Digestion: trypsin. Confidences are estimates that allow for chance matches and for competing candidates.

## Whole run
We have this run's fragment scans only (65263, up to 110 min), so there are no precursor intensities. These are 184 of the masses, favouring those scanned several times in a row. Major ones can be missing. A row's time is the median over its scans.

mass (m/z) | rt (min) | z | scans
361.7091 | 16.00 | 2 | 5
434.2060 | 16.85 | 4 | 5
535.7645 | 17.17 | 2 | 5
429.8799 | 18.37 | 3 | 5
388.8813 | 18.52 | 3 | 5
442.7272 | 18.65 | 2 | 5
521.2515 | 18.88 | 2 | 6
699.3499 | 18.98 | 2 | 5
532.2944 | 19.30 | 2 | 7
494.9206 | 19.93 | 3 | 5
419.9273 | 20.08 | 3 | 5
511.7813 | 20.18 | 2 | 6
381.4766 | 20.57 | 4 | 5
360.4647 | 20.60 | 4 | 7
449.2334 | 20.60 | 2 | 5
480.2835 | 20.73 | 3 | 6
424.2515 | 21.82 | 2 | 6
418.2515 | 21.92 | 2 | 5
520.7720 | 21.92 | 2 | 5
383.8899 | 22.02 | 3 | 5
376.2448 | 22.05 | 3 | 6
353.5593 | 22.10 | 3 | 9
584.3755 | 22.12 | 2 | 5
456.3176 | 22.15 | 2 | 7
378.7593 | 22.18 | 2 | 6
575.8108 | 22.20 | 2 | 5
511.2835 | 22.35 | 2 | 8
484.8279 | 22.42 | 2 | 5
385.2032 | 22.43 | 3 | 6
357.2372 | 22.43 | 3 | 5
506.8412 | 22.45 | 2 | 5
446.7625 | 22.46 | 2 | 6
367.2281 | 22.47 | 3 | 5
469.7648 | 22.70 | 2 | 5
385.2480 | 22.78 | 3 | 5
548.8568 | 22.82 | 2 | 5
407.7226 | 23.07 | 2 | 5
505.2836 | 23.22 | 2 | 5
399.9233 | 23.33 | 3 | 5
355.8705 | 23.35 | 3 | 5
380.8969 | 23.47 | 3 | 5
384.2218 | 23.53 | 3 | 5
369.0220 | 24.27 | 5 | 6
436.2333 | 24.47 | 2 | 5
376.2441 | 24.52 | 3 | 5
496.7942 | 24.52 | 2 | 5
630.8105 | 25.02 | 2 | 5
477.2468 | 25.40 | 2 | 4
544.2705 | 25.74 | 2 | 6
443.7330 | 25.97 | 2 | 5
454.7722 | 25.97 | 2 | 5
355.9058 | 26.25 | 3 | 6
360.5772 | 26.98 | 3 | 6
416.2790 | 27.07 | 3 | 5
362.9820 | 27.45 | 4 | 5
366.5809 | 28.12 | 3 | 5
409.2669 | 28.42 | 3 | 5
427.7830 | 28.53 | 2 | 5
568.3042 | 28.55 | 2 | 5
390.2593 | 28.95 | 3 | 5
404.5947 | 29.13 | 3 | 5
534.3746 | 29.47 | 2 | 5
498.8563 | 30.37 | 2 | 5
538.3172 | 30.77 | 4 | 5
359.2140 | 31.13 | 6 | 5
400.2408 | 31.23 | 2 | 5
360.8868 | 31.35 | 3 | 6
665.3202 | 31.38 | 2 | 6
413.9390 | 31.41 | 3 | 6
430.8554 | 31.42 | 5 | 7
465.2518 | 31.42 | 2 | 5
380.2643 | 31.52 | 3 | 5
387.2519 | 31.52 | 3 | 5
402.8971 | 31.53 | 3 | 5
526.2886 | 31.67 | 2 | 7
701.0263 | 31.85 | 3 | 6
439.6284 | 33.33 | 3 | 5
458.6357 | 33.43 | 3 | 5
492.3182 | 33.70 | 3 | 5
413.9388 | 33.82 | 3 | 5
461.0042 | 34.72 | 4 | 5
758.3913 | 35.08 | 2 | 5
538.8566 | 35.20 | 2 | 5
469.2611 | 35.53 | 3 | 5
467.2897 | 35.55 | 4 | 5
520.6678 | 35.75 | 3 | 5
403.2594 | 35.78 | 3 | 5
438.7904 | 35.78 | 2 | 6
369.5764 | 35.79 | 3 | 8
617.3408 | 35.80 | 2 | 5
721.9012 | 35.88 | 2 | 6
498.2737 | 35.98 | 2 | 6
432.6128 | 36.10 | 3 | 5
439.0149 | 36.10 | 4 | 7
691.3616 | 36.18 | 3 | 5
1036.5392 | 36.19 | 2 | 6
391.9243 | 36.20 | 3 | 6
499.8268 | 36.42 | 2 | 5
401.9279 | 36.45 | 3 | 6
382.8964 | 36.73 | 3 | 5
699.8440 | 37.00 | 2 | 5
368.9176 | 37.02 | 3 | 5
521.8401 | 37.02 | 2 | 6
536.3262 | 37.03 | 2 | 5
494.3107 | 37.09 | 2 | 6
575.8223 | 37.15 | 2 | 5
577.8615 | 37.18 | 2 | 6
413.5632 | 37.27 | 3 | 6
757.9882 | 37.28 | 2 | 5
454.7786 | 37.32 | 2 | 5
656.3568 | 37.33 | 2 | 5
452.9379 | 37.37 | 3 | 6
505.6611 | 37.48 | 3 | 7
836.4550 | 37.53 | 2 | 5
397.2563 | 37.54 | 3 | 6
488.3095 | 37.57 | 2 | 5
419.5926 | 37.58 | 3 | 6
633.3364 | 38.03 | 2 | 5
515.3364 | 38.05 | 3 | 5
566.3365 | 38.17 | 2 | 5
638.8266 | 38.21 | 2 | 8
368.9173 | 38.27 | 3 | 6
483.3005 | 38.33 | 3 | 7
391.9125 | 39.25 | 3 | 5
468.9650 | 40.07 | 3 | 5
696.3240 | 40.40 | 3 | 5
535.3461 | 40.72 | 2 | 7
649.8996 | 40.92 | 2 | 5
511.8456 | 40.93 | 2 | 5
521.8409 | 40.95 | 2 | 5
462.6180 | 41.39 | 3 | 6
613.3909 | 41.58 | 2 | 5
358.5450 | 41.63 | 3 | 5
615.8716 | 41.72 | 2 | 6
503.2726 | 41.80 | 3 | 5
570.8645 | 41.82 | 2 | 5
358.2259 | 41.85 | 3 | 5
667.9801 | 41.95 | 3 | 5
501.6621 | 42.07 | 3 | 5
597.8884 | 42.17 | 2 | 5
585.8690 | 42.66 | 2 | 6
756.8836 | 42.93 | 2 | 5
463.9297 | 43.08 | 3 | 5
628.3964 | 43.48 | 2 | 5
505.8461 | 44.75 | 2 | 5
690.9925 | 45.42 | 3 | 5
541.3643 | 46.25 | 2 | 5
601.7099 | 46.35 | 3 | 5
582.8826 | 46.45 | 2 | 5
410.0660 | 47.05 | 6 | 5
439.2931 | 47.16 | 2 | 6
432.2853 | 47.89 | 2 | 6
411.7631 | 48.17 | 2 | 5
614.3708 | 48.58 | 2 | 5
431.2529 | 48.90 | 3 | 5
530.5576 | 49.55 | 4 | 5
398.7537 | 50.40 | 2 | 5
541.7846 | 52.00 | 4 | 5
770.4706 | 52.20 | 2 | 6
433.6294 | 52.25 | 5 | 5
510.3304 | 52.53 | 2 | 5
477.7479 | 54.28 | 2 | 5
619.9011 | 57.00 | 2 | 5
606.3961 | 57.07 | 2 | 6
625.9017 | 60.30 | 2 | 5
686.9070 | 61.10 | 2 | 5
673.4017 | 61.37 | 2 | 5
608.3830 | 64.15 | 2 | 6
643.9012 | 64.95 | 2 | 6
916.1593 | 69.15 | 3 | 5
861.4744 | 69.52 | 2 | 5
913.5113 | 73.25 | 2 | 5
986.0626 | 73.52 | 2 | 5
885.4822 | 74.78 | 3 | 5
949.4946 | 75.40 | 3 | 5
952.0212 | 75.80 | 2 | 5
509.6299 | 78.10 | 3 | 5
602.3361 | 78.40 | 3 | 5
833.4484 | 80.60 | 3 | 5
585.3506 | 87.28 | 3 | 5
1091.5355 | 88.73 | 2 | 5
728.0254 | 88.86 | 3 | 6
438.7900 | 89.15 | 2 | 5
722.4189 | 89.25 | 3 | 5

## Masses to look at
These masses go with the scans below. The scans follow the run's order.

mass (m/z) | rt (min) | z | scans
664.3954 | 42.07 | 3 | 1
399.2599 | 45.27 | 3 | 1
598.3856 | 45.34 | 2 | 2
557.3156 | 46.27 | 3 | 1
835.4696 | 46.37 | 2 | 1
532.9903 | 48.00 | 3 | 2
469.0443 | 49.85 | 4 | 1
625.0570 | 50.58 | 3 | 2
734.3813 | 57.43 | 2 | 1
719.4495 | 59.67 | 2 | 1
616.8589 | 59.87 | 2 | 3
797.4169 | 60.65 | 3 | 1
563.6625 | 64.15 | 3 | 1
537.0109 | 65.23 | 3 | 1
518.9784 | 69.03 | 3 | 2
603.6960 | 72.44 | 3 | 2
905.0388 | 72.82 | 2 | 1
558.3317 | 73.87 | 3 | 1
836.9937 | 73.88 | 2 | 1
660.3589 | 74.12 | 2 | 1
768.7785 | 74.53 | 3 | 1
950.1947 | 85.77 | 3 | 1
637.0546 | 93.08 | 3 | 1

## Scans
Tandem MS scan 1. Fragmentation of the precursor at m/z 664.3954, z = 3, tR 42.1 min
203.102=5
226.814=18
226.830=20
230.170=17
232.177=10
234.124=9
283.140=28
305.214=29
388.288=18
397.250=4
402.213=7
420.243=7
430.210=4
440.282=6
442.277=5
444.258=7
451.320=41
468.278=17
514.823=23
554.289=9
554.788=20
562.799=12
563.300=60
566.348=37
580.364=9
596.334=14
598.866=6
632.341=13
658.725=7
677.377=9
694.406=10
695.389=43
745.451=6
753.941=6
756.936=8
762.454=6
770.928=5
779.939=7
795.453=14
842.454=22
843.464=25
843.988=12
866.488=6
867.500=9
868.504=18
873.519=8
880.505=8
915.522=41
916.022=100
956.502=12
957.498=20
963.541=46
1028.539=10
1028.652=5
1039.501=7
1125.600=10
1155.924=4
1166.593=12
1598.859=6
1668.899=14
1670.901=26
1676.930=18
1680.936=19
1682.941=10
Identified fragments:
y1	451.320
y2	580.364
y3	694.406
y4	795.453
y5	866.488
y6	963.541
y8(2+)	762.454
b1	468.278
b2	596.334
b3(2+)	514.823
b5(2+)	598.866
b8(2+)	770.928
y3-17	677.377
y8-17(2+)	753.941
a1	440.282
parent-17(3+)	658.725
cleaved tag	305.214
Peptide call: (+304.21)-YQK(+304.21)PATNEK(+304.21) - almost certain

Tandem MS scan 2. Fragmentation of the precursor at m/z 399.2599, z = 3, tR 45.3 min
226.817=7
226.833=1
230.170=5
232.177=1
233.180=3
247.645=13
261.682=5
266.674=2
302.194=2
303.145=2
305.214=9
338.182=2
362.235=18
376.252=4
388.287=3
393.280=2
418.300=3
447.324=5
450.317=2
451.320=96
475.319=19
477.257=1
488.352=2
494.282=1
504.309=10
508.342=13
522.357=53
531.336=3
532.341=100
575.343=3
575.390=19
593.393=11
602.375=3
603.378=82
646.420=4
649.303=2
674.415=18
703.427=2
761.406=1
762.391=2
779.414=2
Identified fragments:
y1	451.320
y2	522.357
y2(2+)	261.682
y3	593.393
b1	362.235
b2	475.319
b3	532.341
b4	603.378
b5	674.415
y4-18	646.420
a2	447.324
cleaved tag	305.214
Peptide call: (+304.21)-GLGAAAK(+304.21) - almost certain

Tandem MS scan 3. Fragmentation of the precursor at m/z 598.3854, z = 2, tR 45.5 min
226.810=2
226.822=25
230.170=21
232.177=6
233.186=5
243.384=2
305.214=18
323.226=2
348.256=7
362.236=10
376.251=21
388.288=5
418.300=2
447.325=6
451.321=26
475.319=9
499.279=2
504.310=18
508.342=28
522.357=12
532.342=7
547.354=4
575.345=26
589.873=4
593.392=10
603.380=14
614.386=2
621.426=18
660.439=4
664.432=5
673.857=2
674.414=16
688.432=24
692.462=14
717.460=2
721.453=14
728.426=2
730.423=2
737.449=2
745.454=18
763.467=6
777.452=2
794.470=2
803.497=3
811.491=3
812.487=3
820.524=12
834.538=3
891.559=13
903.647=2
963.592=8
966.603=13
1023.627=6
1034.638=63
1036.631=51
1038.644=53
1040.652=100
The same neutral mass as scan 2, in a different charge state and at about the same time. Recurring here: that scan's b1, b2, b3, b4, b5, y1, y2 and y3.
Identified fragments:
y1	451.321
y2	522.357
y3	593.392
y4	664.432
y5	721.453
y6	834.538
b1	362.236
b2	475.319
b3	532.342
b4	603.380
b5	674.414
b6	745.454
a2	447.325
a6	717.460
parent-17(2+)	589.873
cleaved tag	305.214
Peptide call: (+304.21)-GLGAAAK(+304.21) - almost certain

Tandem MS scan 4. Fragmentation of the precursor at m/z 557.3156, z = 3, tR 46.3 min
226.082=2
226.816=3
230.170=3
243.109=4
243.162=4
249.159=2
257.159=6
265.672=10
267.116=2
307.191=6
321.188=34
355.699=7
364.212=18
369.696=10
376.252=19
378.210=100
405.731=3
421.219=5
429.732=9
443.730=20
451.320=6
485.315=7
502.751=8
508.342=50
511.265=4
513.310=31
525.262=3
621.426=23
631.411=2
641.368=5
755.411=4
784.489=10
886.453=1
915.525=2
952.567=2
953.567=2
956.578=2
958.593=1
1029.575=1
Identified fragments:
y1	451.320
y2	508.342
y3	621.426
y4	784.489
y5	915.525
y6	1029.575
b1	376.252
b2	513.310
b2(2+)	257.159
b3	641.368
b3(2+)	321.188
b4	755.411
b4(2+)	378.210
b5	886.453
b5(2+)	443.730
b6(2+)	525.262
b4-17(2+)	369.696
a2	485.315
int QN	243.109
Peptide call: (+304.21)-AHQNMYIGK(+304.21) - almost certain

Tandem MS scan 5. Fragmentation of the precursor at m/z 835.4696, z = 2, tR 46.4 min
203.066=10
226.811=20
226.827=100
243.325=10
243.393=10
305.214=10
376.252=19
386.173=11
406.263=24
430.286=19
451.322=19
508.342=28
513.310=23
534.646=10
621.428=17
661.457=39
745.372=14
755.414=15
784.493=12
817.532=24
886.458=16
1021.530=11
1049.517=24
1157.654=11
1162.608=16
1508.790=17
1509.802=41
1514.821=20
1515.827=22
Same neutral mass as scan 4, in a different charge state and at about the same time. Recurring here: that scan's b1, b2, b4, b5, y1, y2, y3 and y4.
Identified fragments:
y1	451.322
y2	508.342
y3	621.428
y4	784.493
b1	376.252
b2	513.310
b4	755.414
b5	886.458
b6	1049.517
b7	1162.608
a6	1021.530
cleaved tag	305.214
Peptide call: (+304.21)-AHQNMYIGK(+304.21) - almost certain

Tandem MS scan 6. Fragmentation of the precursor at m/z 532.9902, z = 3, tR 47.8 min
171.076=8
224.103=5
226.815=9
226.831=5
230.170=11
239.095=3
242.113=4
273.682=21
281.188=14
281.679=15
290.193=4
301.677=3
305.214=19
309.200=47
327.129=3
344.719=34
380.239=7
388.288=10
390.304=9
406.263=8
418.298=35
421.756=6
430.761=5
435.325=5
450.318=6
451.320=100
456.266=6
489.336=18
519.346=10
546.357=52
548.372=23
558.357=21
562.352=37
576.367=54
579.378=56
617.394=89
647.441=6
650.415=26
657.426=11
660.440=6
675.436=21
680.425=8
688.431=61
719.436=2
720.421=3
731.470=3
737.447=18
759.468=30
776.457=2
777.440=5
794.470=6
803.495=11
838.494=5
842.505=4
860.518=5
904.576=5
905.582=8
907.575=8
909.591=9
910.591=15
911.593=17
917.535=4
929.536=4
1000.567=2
Identified fragments:
y1	451.320
y2	579.378
y2(2+)	290.193
y3	650.415
y4	737.447
y5	838.494
b1	418.298
b2	546.357
b3	617.394
b4	688.431
b5	759.468
b6	860.518
y2-17	562.352
y2-17(2+)	281.679
y4-18	719.436
y4-17	720.421
b6-18	842.505
b7-18	929.536
b8-18	1000.567
a1	390.304
a4	660.440
a5	731.470
cleaved tag	305.214
Peptide call: (+304.21)-LQAAATSAQK(+304.21) - almost certain

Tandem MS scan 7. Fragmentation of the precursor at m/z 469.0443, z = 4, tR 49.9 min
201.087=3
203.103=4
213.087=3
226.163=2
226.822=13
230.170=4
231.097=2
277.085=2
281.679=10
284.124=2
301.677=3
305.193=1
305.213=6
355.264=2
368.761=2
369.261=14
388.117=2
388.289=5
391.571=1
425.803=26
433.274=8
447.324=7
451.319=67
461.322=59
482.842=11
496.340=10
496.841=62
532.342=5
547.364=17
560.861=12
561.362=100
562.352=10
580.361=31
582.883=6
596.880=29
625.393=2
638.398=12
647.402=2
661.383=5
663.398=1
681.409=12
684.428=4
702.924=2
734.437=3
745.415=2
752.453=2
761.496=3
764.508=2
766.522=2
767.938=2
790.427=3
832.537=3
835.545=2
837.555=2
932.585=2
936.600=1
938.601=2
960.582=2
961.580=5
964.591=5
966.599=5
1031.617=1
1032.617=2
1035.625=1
Identified fragments:
y1	451.319
y1(2+)	226.163
y2	580.361
y3	681.409
y4	752.453
b1(2+)	369.261
b2(2+)	425.803
b3(2+)	461.322
b4(2+)	496.841
b5(2+)	561.362
b6(2+)	596.880
b7(2+)	647.402
y2-18	562.352
y2-18(2+)	281.679
y3-18	663.398
y4-18	734.437
b7-18(2+)	638.398
b8-18(2+)	702.924
int AE	201.087
int TE-28	203.103
int TE-18	213.087
int TE	231.097
cleaved tag	305.213
Peptide call: (+304.21)-K(+304.21)LAAEATEK(+304.21) - almost certain

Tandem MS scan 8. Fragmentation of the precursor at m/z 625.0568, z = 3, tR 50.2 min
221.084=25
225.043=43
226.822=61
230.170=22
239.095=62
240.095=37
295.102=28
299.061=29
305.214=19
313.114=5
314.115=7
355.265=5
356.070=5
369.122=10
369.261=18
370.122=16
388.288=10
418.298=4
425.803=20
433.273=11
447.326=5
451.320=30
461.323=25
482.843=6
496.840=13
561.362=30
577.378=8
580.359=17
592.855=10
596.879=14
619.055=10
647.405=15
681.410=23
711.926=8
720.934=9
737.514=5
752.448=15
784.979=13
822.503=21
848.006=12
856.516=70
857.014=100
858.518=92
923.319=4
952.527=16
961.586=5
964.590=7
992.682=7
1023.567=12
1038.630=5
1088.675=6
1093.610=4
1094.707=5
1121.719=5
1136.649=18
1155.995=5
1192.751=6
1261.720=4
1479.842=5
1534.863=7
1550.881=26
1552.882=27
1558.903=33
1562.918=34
The same neutral mass as scan 7, at another charge and at about the same time. The peaks in common include scan 7's b4(2+), b5(2+), b6(2+), b7(2+), y1, y2, y3 and y4.
Identified fragments:
y1	451.320
y2	580.359
y3	681.410
y4	752.448
y6	952.527
y7	1023.567
y8	1136.649
b1	737.514
b1(2+)	369.261
b2(2+)	425.803
b3(2+)	461.323
b4	992.682
b4(2+)	496.840
b5	1121.719
b5(2+)	561.362
b6	1192.751
b6(2+)	596.879
b7(2+)	647.405
b8(2+)	711.926
parent-18(3+)	619.055
cleaved tag	305.214
Peptide call: (+304.21)-K(+304.21)LAAEATEK(+304.21) - almost certain

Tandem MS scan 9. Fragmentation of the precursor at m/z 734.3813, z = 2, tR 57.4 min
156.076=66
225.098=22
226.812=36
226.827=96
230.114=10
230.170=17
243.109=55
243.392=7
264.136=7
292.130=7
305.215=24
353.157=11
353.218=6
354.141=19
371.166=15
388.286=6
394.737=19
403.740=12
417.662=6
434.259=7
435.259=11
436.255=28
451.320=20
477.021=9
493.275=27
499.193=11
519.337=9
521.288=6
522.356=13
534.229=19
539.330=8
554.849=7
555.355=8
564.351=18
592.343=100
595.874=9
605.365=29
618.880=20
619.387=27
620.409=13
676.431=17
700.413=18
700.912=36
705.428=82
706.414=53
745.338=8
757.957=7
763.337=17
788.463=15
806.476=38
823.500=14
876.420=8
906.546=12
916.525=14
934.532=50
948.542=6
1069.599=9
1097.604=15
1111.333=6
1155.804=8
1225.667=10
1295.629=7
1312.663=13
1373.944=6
Identified fragments:
y1	156.076
y2	243.109
y3	371.166
y4	534.229
y6	763.337
y7	876.420
b1	436.255
b2	493.275
b3	592.343
b4	705.428
b5	806.476
b6	934.532
b7	1097.604
b8	1225.667
y2-18	225.098
y3-18	353.157
y3-17	354.141
b5-18	788.463
b6-18	916.525
a3	564.351
a7	1069.599
int TQ	230.114
int QY-28	264.136
int QY	292.130
cleaved tag	305.215
Peptide call: (+304.21)-MGVITQYQSH - almost certain

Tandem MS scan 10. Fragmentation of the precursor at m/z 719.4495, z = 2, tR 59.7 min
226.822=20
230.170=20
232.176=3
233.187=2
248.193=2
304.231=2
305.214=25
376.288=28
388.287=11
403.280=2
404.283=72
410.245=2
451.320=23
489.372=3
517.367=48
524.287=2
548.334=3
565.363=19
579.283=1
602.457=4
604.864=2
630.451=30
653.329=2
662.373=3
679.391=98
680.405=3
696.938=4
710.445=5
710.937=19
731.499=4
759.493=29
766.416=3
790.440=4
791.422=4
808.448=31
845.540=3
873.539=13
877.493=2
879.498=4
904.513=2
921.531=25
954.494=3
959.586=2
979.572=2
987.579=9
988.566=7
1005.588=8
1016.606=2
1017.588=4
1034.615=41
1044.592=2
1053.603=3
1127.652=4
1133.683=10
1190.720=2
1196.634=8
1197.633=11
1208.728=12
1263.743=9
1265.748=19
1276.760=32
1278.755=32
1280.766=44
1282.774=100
Identified fragments:
y1	451.320
y2	565.363
y4	808.448
y5	921.531
y6	1034.615
b1	404.283
b2	517.367
b3	630.451
b4	759.493
b5	873.539
b6	987.579
y2-17	548.334
y3-17	662.373
y4-18	790.440
y4-17	791.422
y5-17	904.513
y6-18	1016.606
y6-17	1017.588
a1	376.288
a2	489.372
a3	602.457
a4	731.499
a5	845.540
a6	959.586
parent-18(2+)	710.445
parent-17(2+)	710.937
cleaved tag	305.214
Peptide call: (+304.21)-VLLENNK(+304.21) - almost certain

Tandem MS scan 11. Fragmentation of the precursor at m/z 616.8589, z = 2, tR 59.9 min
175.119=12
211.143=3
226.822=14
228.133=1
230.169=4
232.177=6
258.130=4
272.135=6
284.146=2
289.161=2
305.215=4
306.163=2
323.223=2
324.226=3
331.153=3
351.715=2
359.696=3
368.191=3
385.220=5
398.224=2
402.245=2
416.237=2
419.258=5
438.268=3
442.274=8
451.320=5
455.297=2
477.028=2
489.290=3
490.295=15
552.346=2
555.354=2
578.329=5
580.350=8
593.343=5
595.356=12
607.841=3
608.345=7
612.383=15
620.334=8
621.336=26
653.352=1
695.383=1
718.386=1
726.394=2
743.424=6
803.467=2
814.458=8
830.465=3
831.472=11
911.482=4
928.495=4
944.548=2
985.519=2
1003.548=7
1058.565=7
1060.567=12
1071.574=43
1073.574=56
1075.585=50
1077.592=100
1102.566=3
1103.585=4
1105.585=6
Identified fragments:
y1	175.119
y2	289.161
y3	402.245
y5	612.383
y6	743.424
y7	814.458
b1	419.258
b2	490.295
b3	621.336
b4	718.386
b5	831.472
b6	944.548
y2-17	272.135
y3-17	385.220
y5-17	595.356
y6-17	726.394
a3	593.343
parent-17(2+)	608.345
int PLL	324.226
int PLLN	438.268
cleaved tag	305.215
Peptide call: (+304.21)-NAMPLLNR - almost certain

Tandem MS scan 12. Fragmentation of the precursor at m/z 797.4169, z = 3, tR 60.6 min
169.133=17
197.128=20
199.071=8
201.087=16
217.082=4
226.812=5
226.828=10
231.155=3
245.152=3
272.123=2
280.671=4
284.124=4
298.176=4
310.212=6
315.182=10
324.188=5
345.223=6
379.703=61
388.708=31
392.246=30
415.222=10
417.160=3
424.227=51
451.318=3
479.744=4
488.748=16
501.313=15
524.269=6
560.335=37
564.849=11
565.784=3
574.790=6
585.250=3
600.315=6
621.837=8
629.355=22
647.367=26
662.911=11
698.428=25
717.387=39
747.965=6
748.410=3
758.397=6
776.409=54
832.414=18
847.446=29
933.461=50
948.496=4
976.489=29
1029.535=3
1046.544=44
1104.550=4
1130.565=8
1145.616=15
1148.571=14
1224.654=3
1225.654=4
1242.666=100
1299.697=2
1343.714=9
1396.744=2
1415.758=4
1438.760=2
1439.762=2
Identified fragments:
y3	345.223
y5	501.313
y7	717.387
y8	832.414
y9	933.461
y10	1046.544
y11	1145.616
y12	1242.666
y12(2+)	621.837
y13	1343.714
b1	392.246
b3	560.335
b4	647.367
b5	776.409
b6	847.446
b7	976.489
b9	1148.571
y12-18	1224.654
y14-18	1396.744
b4-18	629.355
b5-18	758.397
b9-18	1130.565
b12-18	1439.762
a5	748.410
a7	948.496
int PV-28	169.133
int PV	197.128
int SE-18	199.071
int EA	201.087
int SE	217.082
int AEA	272.123
int TPV	298.176
int PVI	310.212
int SEAE	417.160
int PASEAE	585.250
y12-18 13C	1225.654
Peptide call: (+304.21)-SPASEAEATPVITDSEGVAVR - almost certain

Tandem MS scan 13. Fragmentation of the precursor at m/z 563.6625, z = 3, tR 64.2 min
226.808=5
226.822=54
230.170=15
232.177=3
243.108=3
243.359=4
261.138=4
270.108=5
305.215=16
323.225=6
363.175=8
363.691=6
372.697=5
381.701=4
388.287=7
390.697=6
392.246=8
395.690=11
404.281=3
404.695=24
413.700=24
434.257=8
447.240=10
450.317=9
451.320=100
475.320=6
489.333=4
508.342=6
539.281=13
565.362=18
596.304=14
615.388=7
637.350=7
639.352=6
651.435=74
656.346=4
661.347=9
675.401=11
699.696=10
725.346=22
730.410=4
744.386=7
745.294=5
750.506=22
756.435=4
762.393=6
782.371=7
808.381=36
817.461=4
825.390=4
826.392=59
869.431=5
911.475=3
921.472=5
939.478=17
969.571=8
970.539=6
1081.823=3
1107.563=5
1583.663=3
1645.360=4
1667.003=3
Identified fragments:
y1	451.320
y3	651.435
y4	750.506
b1	392.246
b2	539.281
b3	596.304
b4	725.346
b5	826.392
b6	939.478
b4-64	661.347
b5-64	762.393
b5-18	808.381
b6-18	921.472
b8-18	1107.563
cleaved tag	305.215
Peptide call: (+304.21)-SM(+15.99)GETLVSLK(+304.21) - almost certain

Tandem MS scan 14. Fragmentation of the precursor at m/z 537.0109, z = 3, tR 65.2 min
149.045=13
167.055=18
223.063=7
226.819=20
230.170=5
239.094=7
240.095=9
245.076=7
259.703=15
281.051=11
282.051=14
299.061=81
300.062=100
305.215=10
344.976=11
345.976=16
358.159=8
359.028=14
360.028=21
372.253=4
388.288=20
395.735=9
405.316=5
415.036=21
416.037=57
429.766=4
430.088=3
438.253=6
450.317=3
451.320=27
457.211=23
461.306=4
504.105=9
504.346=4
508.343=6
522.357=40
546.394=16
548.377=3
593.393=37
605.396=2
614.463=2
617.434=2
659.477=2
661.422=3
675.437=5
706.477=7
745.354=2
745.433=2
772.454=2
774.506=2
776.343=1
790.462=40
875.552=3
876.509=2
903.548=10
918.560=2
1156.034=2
Identified fragments:
y1	451.320
y2	522.357
y3	593.393
y4	706.477
b2	546.394
b3	675.437
b4	790.462
b4(2+)	395.735
b5	903.548
y2-18	504.346
b4-18	772.454
a1	405.316
a5	875.552
int LED	358.159
cleaved tag	305.215
Peptide call: K(+304.21)LEDLLAAK(+304.21) - highly likely

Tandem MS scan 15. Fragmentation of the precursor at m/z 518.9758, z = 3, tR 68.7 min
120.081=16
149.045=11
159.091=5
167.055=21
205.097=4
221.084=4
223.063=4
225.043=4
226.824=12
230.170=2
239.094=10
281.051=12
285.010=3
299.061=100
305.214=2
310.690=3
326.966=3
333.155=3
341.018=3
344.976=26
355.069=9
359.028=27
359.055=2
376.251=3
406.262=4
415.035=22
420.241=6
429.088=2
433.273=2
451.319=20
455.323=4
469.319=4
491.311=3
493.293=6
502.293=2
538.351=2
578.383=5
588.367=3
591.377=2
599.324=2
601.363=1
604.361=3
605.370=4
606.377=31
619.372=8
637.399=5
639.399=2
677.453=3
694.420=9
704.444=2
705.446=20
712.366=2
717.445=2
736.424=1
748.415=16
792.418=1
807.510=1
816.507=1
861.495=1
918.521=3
Identified fragments:
y1	451.319
y2	637.399
y3	694.420
y4	807.510
b1	376.251
b2	433.273
b4	619.372
b5	748.415
b6	861.495
b7	918.521
y2-17(2+)	310.690
b3-18	502.293
b4-18	601.363
a4	591.377
imm W	159.091
cleaved tag	305.214
Peptide call: (+304.21)-AGSVELGWK(+304.21) - almost certain

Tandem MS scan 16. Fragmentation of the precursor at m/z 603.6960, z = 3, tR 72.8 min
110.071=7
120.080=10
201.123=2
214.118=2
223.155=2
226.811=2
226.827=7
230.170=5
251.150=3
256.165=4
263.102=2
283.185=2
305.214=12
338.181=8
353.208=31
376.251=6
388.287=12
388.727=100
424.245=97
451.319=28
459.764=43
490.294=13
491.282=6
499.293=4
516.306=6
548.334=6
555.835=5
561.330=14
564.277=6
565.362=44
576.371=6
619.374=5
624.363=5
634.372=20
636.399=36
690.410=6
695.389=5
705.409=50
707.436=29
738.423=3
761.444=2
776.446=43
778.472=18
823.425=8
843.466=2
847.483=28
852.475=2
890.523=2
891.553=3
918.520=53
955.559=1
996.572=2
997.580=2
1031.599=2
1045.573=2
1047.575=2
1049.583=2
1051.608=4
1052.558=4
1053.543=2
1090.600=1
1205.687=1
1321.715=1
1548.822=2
Identified fragments:
y1	451.319
y2	565.362
y2(2+)	283.185
y3	636.399
y4	707.436
y5	778.472
y6	891.553
b3	634.372
b4	705.409
b5	776.446
b6	847.483
b7	918.520
b8	1031.599
y2-17	548.334
y3-17	619.374
y4-17	690.410
y5-17	761.444
a7	890.523
int AAA	214.118
int AAL	256.165
cleaved tag	305.214
Peptide call: (+304.21)-TLDAAAALAAANK(+304.21) - almost certain
Probably mixed in: (+304.21)-ANAFDIDLHIK(+304.21)PEYR, charge 4, m/z 603.34; its peaks: y2 338.181, b2 490.294, b3 561.330, y4 564.277, b5 823.425, y5 996.572

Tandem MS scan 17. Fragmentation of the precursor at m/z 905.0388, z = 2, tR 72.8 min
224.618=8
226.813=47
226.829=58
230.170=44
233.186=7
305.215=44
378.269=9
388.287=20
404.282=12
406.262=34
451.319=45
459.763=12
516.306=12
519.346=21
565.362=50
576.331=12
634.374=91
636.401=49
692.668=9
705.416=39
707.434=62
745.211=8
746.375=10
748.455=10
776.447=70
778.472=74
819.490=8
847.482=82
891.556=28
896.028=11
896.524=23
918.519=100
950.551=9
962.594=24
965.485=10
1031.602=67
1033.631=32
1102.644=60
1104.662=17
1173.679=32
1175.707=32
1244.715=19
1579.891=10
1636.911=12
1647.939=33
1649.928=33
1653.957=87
Same neutral mass as scan 16, in a different charge state and at about the same time. Shared peaks include scan 16's b7, b8, y1, y2, y3, y4, y5 and y6.
Identified fragments:
y1	451.319
y2	565.362
y3	636.401
y4	707.434
y5	778.472
y6	891.556
y7	962.594
y8	1033.631
y9	1104.662
y10	1175.707
b1	406.262
b2	519.346
b3	634.374
b4	705.416
b5	776.447
b6	847.482
b7	918.519
b8	1031.602
b9	1102.644
b10	1173.679
b11	1244.715
a1	378.269
a5	748.455
a6	819.490
parent-18(2+)	896.028
parent-17(2+)	896.524
cleaved tag	305.215
Peptide call: (+304.21)-TLDAAAALAAANK(+304.21) - almost certain

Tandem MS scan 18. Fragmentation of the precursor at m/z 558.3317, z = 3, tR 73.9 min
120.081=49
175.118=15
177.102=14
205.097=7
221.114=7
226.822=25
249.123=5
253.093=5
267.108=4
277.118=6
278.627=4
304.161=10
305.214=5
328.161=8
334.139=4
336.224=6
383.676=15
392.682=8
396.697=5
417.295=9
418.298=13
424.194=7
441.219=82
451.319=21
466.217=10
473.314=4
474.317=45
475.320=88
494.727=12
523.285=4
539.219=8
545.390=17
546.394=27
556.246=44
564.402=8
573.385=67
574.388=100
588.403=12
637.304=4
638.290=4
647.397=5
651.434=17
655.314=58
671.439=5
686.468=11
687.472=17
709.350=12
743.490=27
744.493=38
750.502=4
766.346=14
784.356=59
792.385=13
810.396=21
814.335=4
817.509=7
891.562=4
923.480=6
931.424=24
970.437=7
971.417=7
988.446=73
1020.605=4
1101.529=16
Relative to scan 13, this peptide measures about 15.99 Da lighter. The peaks in common include that scan's y1, y3 and y4. Shifted by that mass: that scan's b2 to 523.285, b4 to 709.350, b5 to 810.396, b6 to 923.480.
Identified fragments:
y1	451.319
y2	564.402
y3	651.434
y4	750.502
b2	523.285
b4	709.350
b5	810.396
b6	923.480
y2-18	546.394
b5-18	792.385
cleaved tag	305.214
Peptide call: (+304.21)-SMGETLVSLK(+304.21) - highly likely
Probably mixed in: (+304.21)-LGVLGFEVDHER, charge 3, m/z 558.98; its peaks: y1 175.118, y2 304.161, y3 441.219, b2 475.320, y4 556.246, b3 574.388, y5 655.314, b4 687.472, b5 744.493, y6 784.356, b6 891.562, y7 931.424, y8 988.446, b7 1020.605, y9 1101.529

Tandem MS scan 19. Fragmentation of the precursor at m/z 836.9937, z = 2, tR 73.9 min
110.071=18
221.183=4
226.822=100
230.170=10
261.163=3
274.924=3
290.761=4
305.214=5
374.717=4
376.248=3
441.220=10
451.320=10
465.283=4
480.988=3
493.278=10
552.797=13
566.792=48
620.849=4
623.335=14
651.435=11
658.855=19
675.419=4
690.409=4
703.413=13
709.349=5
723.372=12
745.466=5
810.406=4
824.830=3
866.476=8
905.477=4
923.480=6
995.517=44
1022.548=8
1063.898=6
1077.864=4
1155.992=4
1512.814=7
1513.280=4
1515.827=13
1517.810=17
Same neutral mass as scan 18, in a different charge state and at about the same time. The peaks in common include scan 18's b4, b6, y1 and y3.
Identified fragments:
y1	451.320
y3	651.435
b4	709.349
b6	923.480
b7	1022.548
b6-18	905.477
cleaved tag	305.214
Peptide call: (+304.21)-SMGETLVSLK(+304.21) - highly likely

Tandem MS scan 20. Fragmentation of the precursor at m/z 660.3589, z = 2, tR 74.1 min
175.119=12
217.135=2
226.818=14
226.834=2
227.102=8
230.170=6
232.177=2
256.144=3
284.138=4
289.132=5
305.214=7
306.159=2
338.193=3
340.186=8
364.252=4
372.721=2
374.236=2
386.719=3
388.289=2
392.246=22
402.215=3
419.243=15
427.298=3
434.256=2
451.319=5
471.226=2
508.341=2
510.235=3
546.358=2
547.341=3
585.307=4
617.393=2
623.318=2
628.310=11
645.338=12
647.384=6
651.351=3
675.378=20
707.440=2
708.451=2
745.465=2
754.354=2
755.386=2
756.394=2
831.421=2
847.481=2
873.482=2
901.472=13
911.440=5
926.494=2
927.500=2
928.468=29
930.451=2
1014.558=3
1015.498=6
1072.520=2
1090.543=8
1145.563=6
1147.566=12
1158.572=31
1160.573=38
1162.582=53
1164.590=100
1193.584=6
Identified fragments:
y1	175.119
y2	306.159
y3	419.243
y5	645.338
y6	831.421
y7	928.468
b1	392.246
b3	675.378
b5	901.472
b6	1014.558
y2-17	289.132
y3-17	402.215
y5-17	628.310
y7-17	911.440
a1	364.252
a3	647.384
a5	873.482
parent-18(2+)	651.351
int PEL	340.186
int PELM	471.226
int PWPE	510.235
int PWPEL	623.318
int PWPELM	754.354
cleaved tag	305.214
Peptide call: (+304.21)-SPWPELMR - almost certain

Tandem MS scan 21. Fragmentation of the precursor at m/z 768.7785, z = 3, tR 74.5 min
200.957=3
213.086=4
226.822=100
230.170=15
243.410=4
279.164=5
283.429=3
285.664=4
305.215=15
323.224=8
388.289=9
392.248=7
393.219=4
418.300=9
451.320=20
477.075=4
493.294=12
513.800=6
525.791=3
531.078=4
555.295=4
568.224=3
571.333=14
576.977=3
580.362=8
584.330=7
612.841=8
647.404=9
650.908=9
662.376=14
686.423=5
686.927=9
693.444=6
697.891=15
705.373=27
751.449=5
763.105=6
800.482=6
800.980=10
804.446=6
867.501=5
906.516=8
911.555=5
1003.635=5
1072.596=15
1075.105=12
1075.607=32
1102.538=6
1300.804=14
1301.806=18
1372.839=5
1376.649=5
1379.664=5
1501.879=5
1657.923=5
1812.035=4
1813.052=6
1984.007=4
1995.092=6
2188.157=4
Identified fragments:
y4	571.333
y5	1003.635
y8	1300.804
y8(2+)	650.908
y9(2+)	686.423
y11(2+)	800.482
y13	1812.035
y13(2+)	906.516
b1	392.248
b2	493.294
b4	705.373
b5	804.446
b11(2+)	867.501
b12-18	1813.052
parent-17(3+)	763.105
cleaved tag	305.215
y11(2+) 13C	800.980
y8 13C	1301.806
Peptide call: (+304.21)-STPDVEAPSLK(+304.21)PLWR - almost certain

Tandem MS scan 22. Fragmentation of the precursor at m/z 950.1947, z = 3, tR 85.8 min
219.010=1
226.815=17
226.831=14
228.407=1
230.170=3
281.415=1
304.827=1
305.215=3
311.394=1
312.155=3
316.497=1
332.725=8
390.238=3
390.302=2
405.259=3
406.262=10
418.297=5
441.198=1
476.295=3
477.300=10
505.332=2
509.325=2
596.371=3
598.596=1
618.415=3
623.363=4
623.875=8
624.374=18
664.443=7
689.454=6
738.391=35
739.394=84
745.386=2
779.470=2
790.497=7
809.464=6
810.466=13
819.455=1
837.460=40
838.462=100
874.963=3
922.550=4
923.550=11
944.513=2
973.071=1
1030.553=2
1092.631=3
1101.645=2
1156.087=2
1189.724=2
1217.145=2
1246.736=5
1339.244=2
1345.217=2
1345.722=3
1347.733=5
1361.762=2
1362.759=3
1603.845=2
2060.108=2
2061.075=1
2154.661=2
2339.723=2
Identified fragments:
y3	664.443
y3(2+)	332.725
y4	779.470
y4(2+)	390.238
y8	1189.724
y9	1246.736
y9(2+)	623.875
y10	1361.762
b1	418.297
b2	505.332
b3	618.415
b4	689.454
b5	790.497
b8	1101.645
a1	390.302
parent-17(3+)	944.513
cleaved tag	305.215
y10 13C	1362.759
Peptide call: (+304.21)-LSLATPVDEAWDGPLSLN(+0.98)GK(+304.21)R - highly likely

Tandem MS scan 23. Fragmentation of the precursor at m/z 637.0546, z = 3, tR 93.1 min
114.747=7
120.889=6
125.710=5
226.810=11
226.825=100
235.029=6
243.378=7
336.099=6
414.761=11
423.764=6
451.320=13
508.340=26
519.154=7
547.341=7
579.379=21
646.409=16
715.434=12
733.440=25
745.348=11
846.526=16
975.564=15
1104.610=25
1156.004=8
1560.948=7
Identified fragments:
y1	451.320
y2	508.340
y3	579.379
b2	547.341
b3	646.409
b4	733.440
b5	846.526
b6	975.564
b7	1104.610
b4-18	715.434
Peptide call: (+304.21)-LEVSLEELLAGK(+304.21) - almost certain

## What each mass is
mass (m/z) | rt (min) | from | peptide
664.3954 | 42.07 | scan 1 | (+304.21)-YQK(+304.21)PATNEK(+304.21)
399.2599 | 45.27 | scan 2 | (+304.21)-GLGAAAK(+304.21)
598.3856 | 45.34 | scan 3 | (+304.21)-GLGAAAK(+304.21)
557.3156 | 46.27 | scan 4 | (+304.21)-AHQNMYIGK(+304.21)
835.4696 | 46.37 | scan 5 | (+304.21)-AHQNMYIGK(+304.21)
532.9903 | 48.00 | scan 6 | (+304.21)-LQAAATSAQK(+304.21)
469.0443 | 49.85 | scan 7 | (+304.21)-K(+304.21)LAAEATEK(+304.21)
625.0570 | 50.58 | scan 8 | (+304.21)-K(+304.21)LAAEATEK(+304.21)
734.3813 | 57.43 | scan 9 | (+304.21)-MGVITQYQSH
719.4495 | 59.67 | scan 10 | (+304.21)-VLLENNK(+304.21)
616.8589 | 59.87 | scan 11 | (+304.21)-NAMPLLNR
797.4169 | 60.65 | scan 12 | (+304.21)-SPASEAEATPVITDSEGVAVR
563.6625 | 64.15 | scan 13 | (+304.21)-SM(+15.99)GETLVSLK(+304.21)
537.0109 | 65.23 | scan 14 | K(+304.21)LEDLLAAK(+304.21)
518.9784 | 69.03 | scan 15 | (+304.21)-AGSVELGWK(+304.21)
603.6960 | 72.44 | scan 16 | (+304.21)-TLDAAAALAAANK(+304.21)
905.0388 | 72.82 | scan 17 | (+304.21)-TLDAAAALAAANK(+304.21)
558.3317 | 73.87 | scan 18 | (+304.21)-SMGETLVSLK(+304.21)
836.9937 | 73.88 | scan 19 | (+304.21)-SMGETLVSLK(+304.21)
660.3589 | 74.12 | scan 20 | (+304.21)-SPWPELMR
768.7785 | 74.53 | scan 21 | (+304.21)-STPDVEAPSLK(+304.21)PLWR
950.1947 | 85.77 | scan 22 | (+304.21)-LSLATPVDEAWDGPLSLN(+0.98)GK(+304.21)R
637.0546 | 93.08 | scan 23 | (+304.21)-LEVSLEELLAGK(+304.21)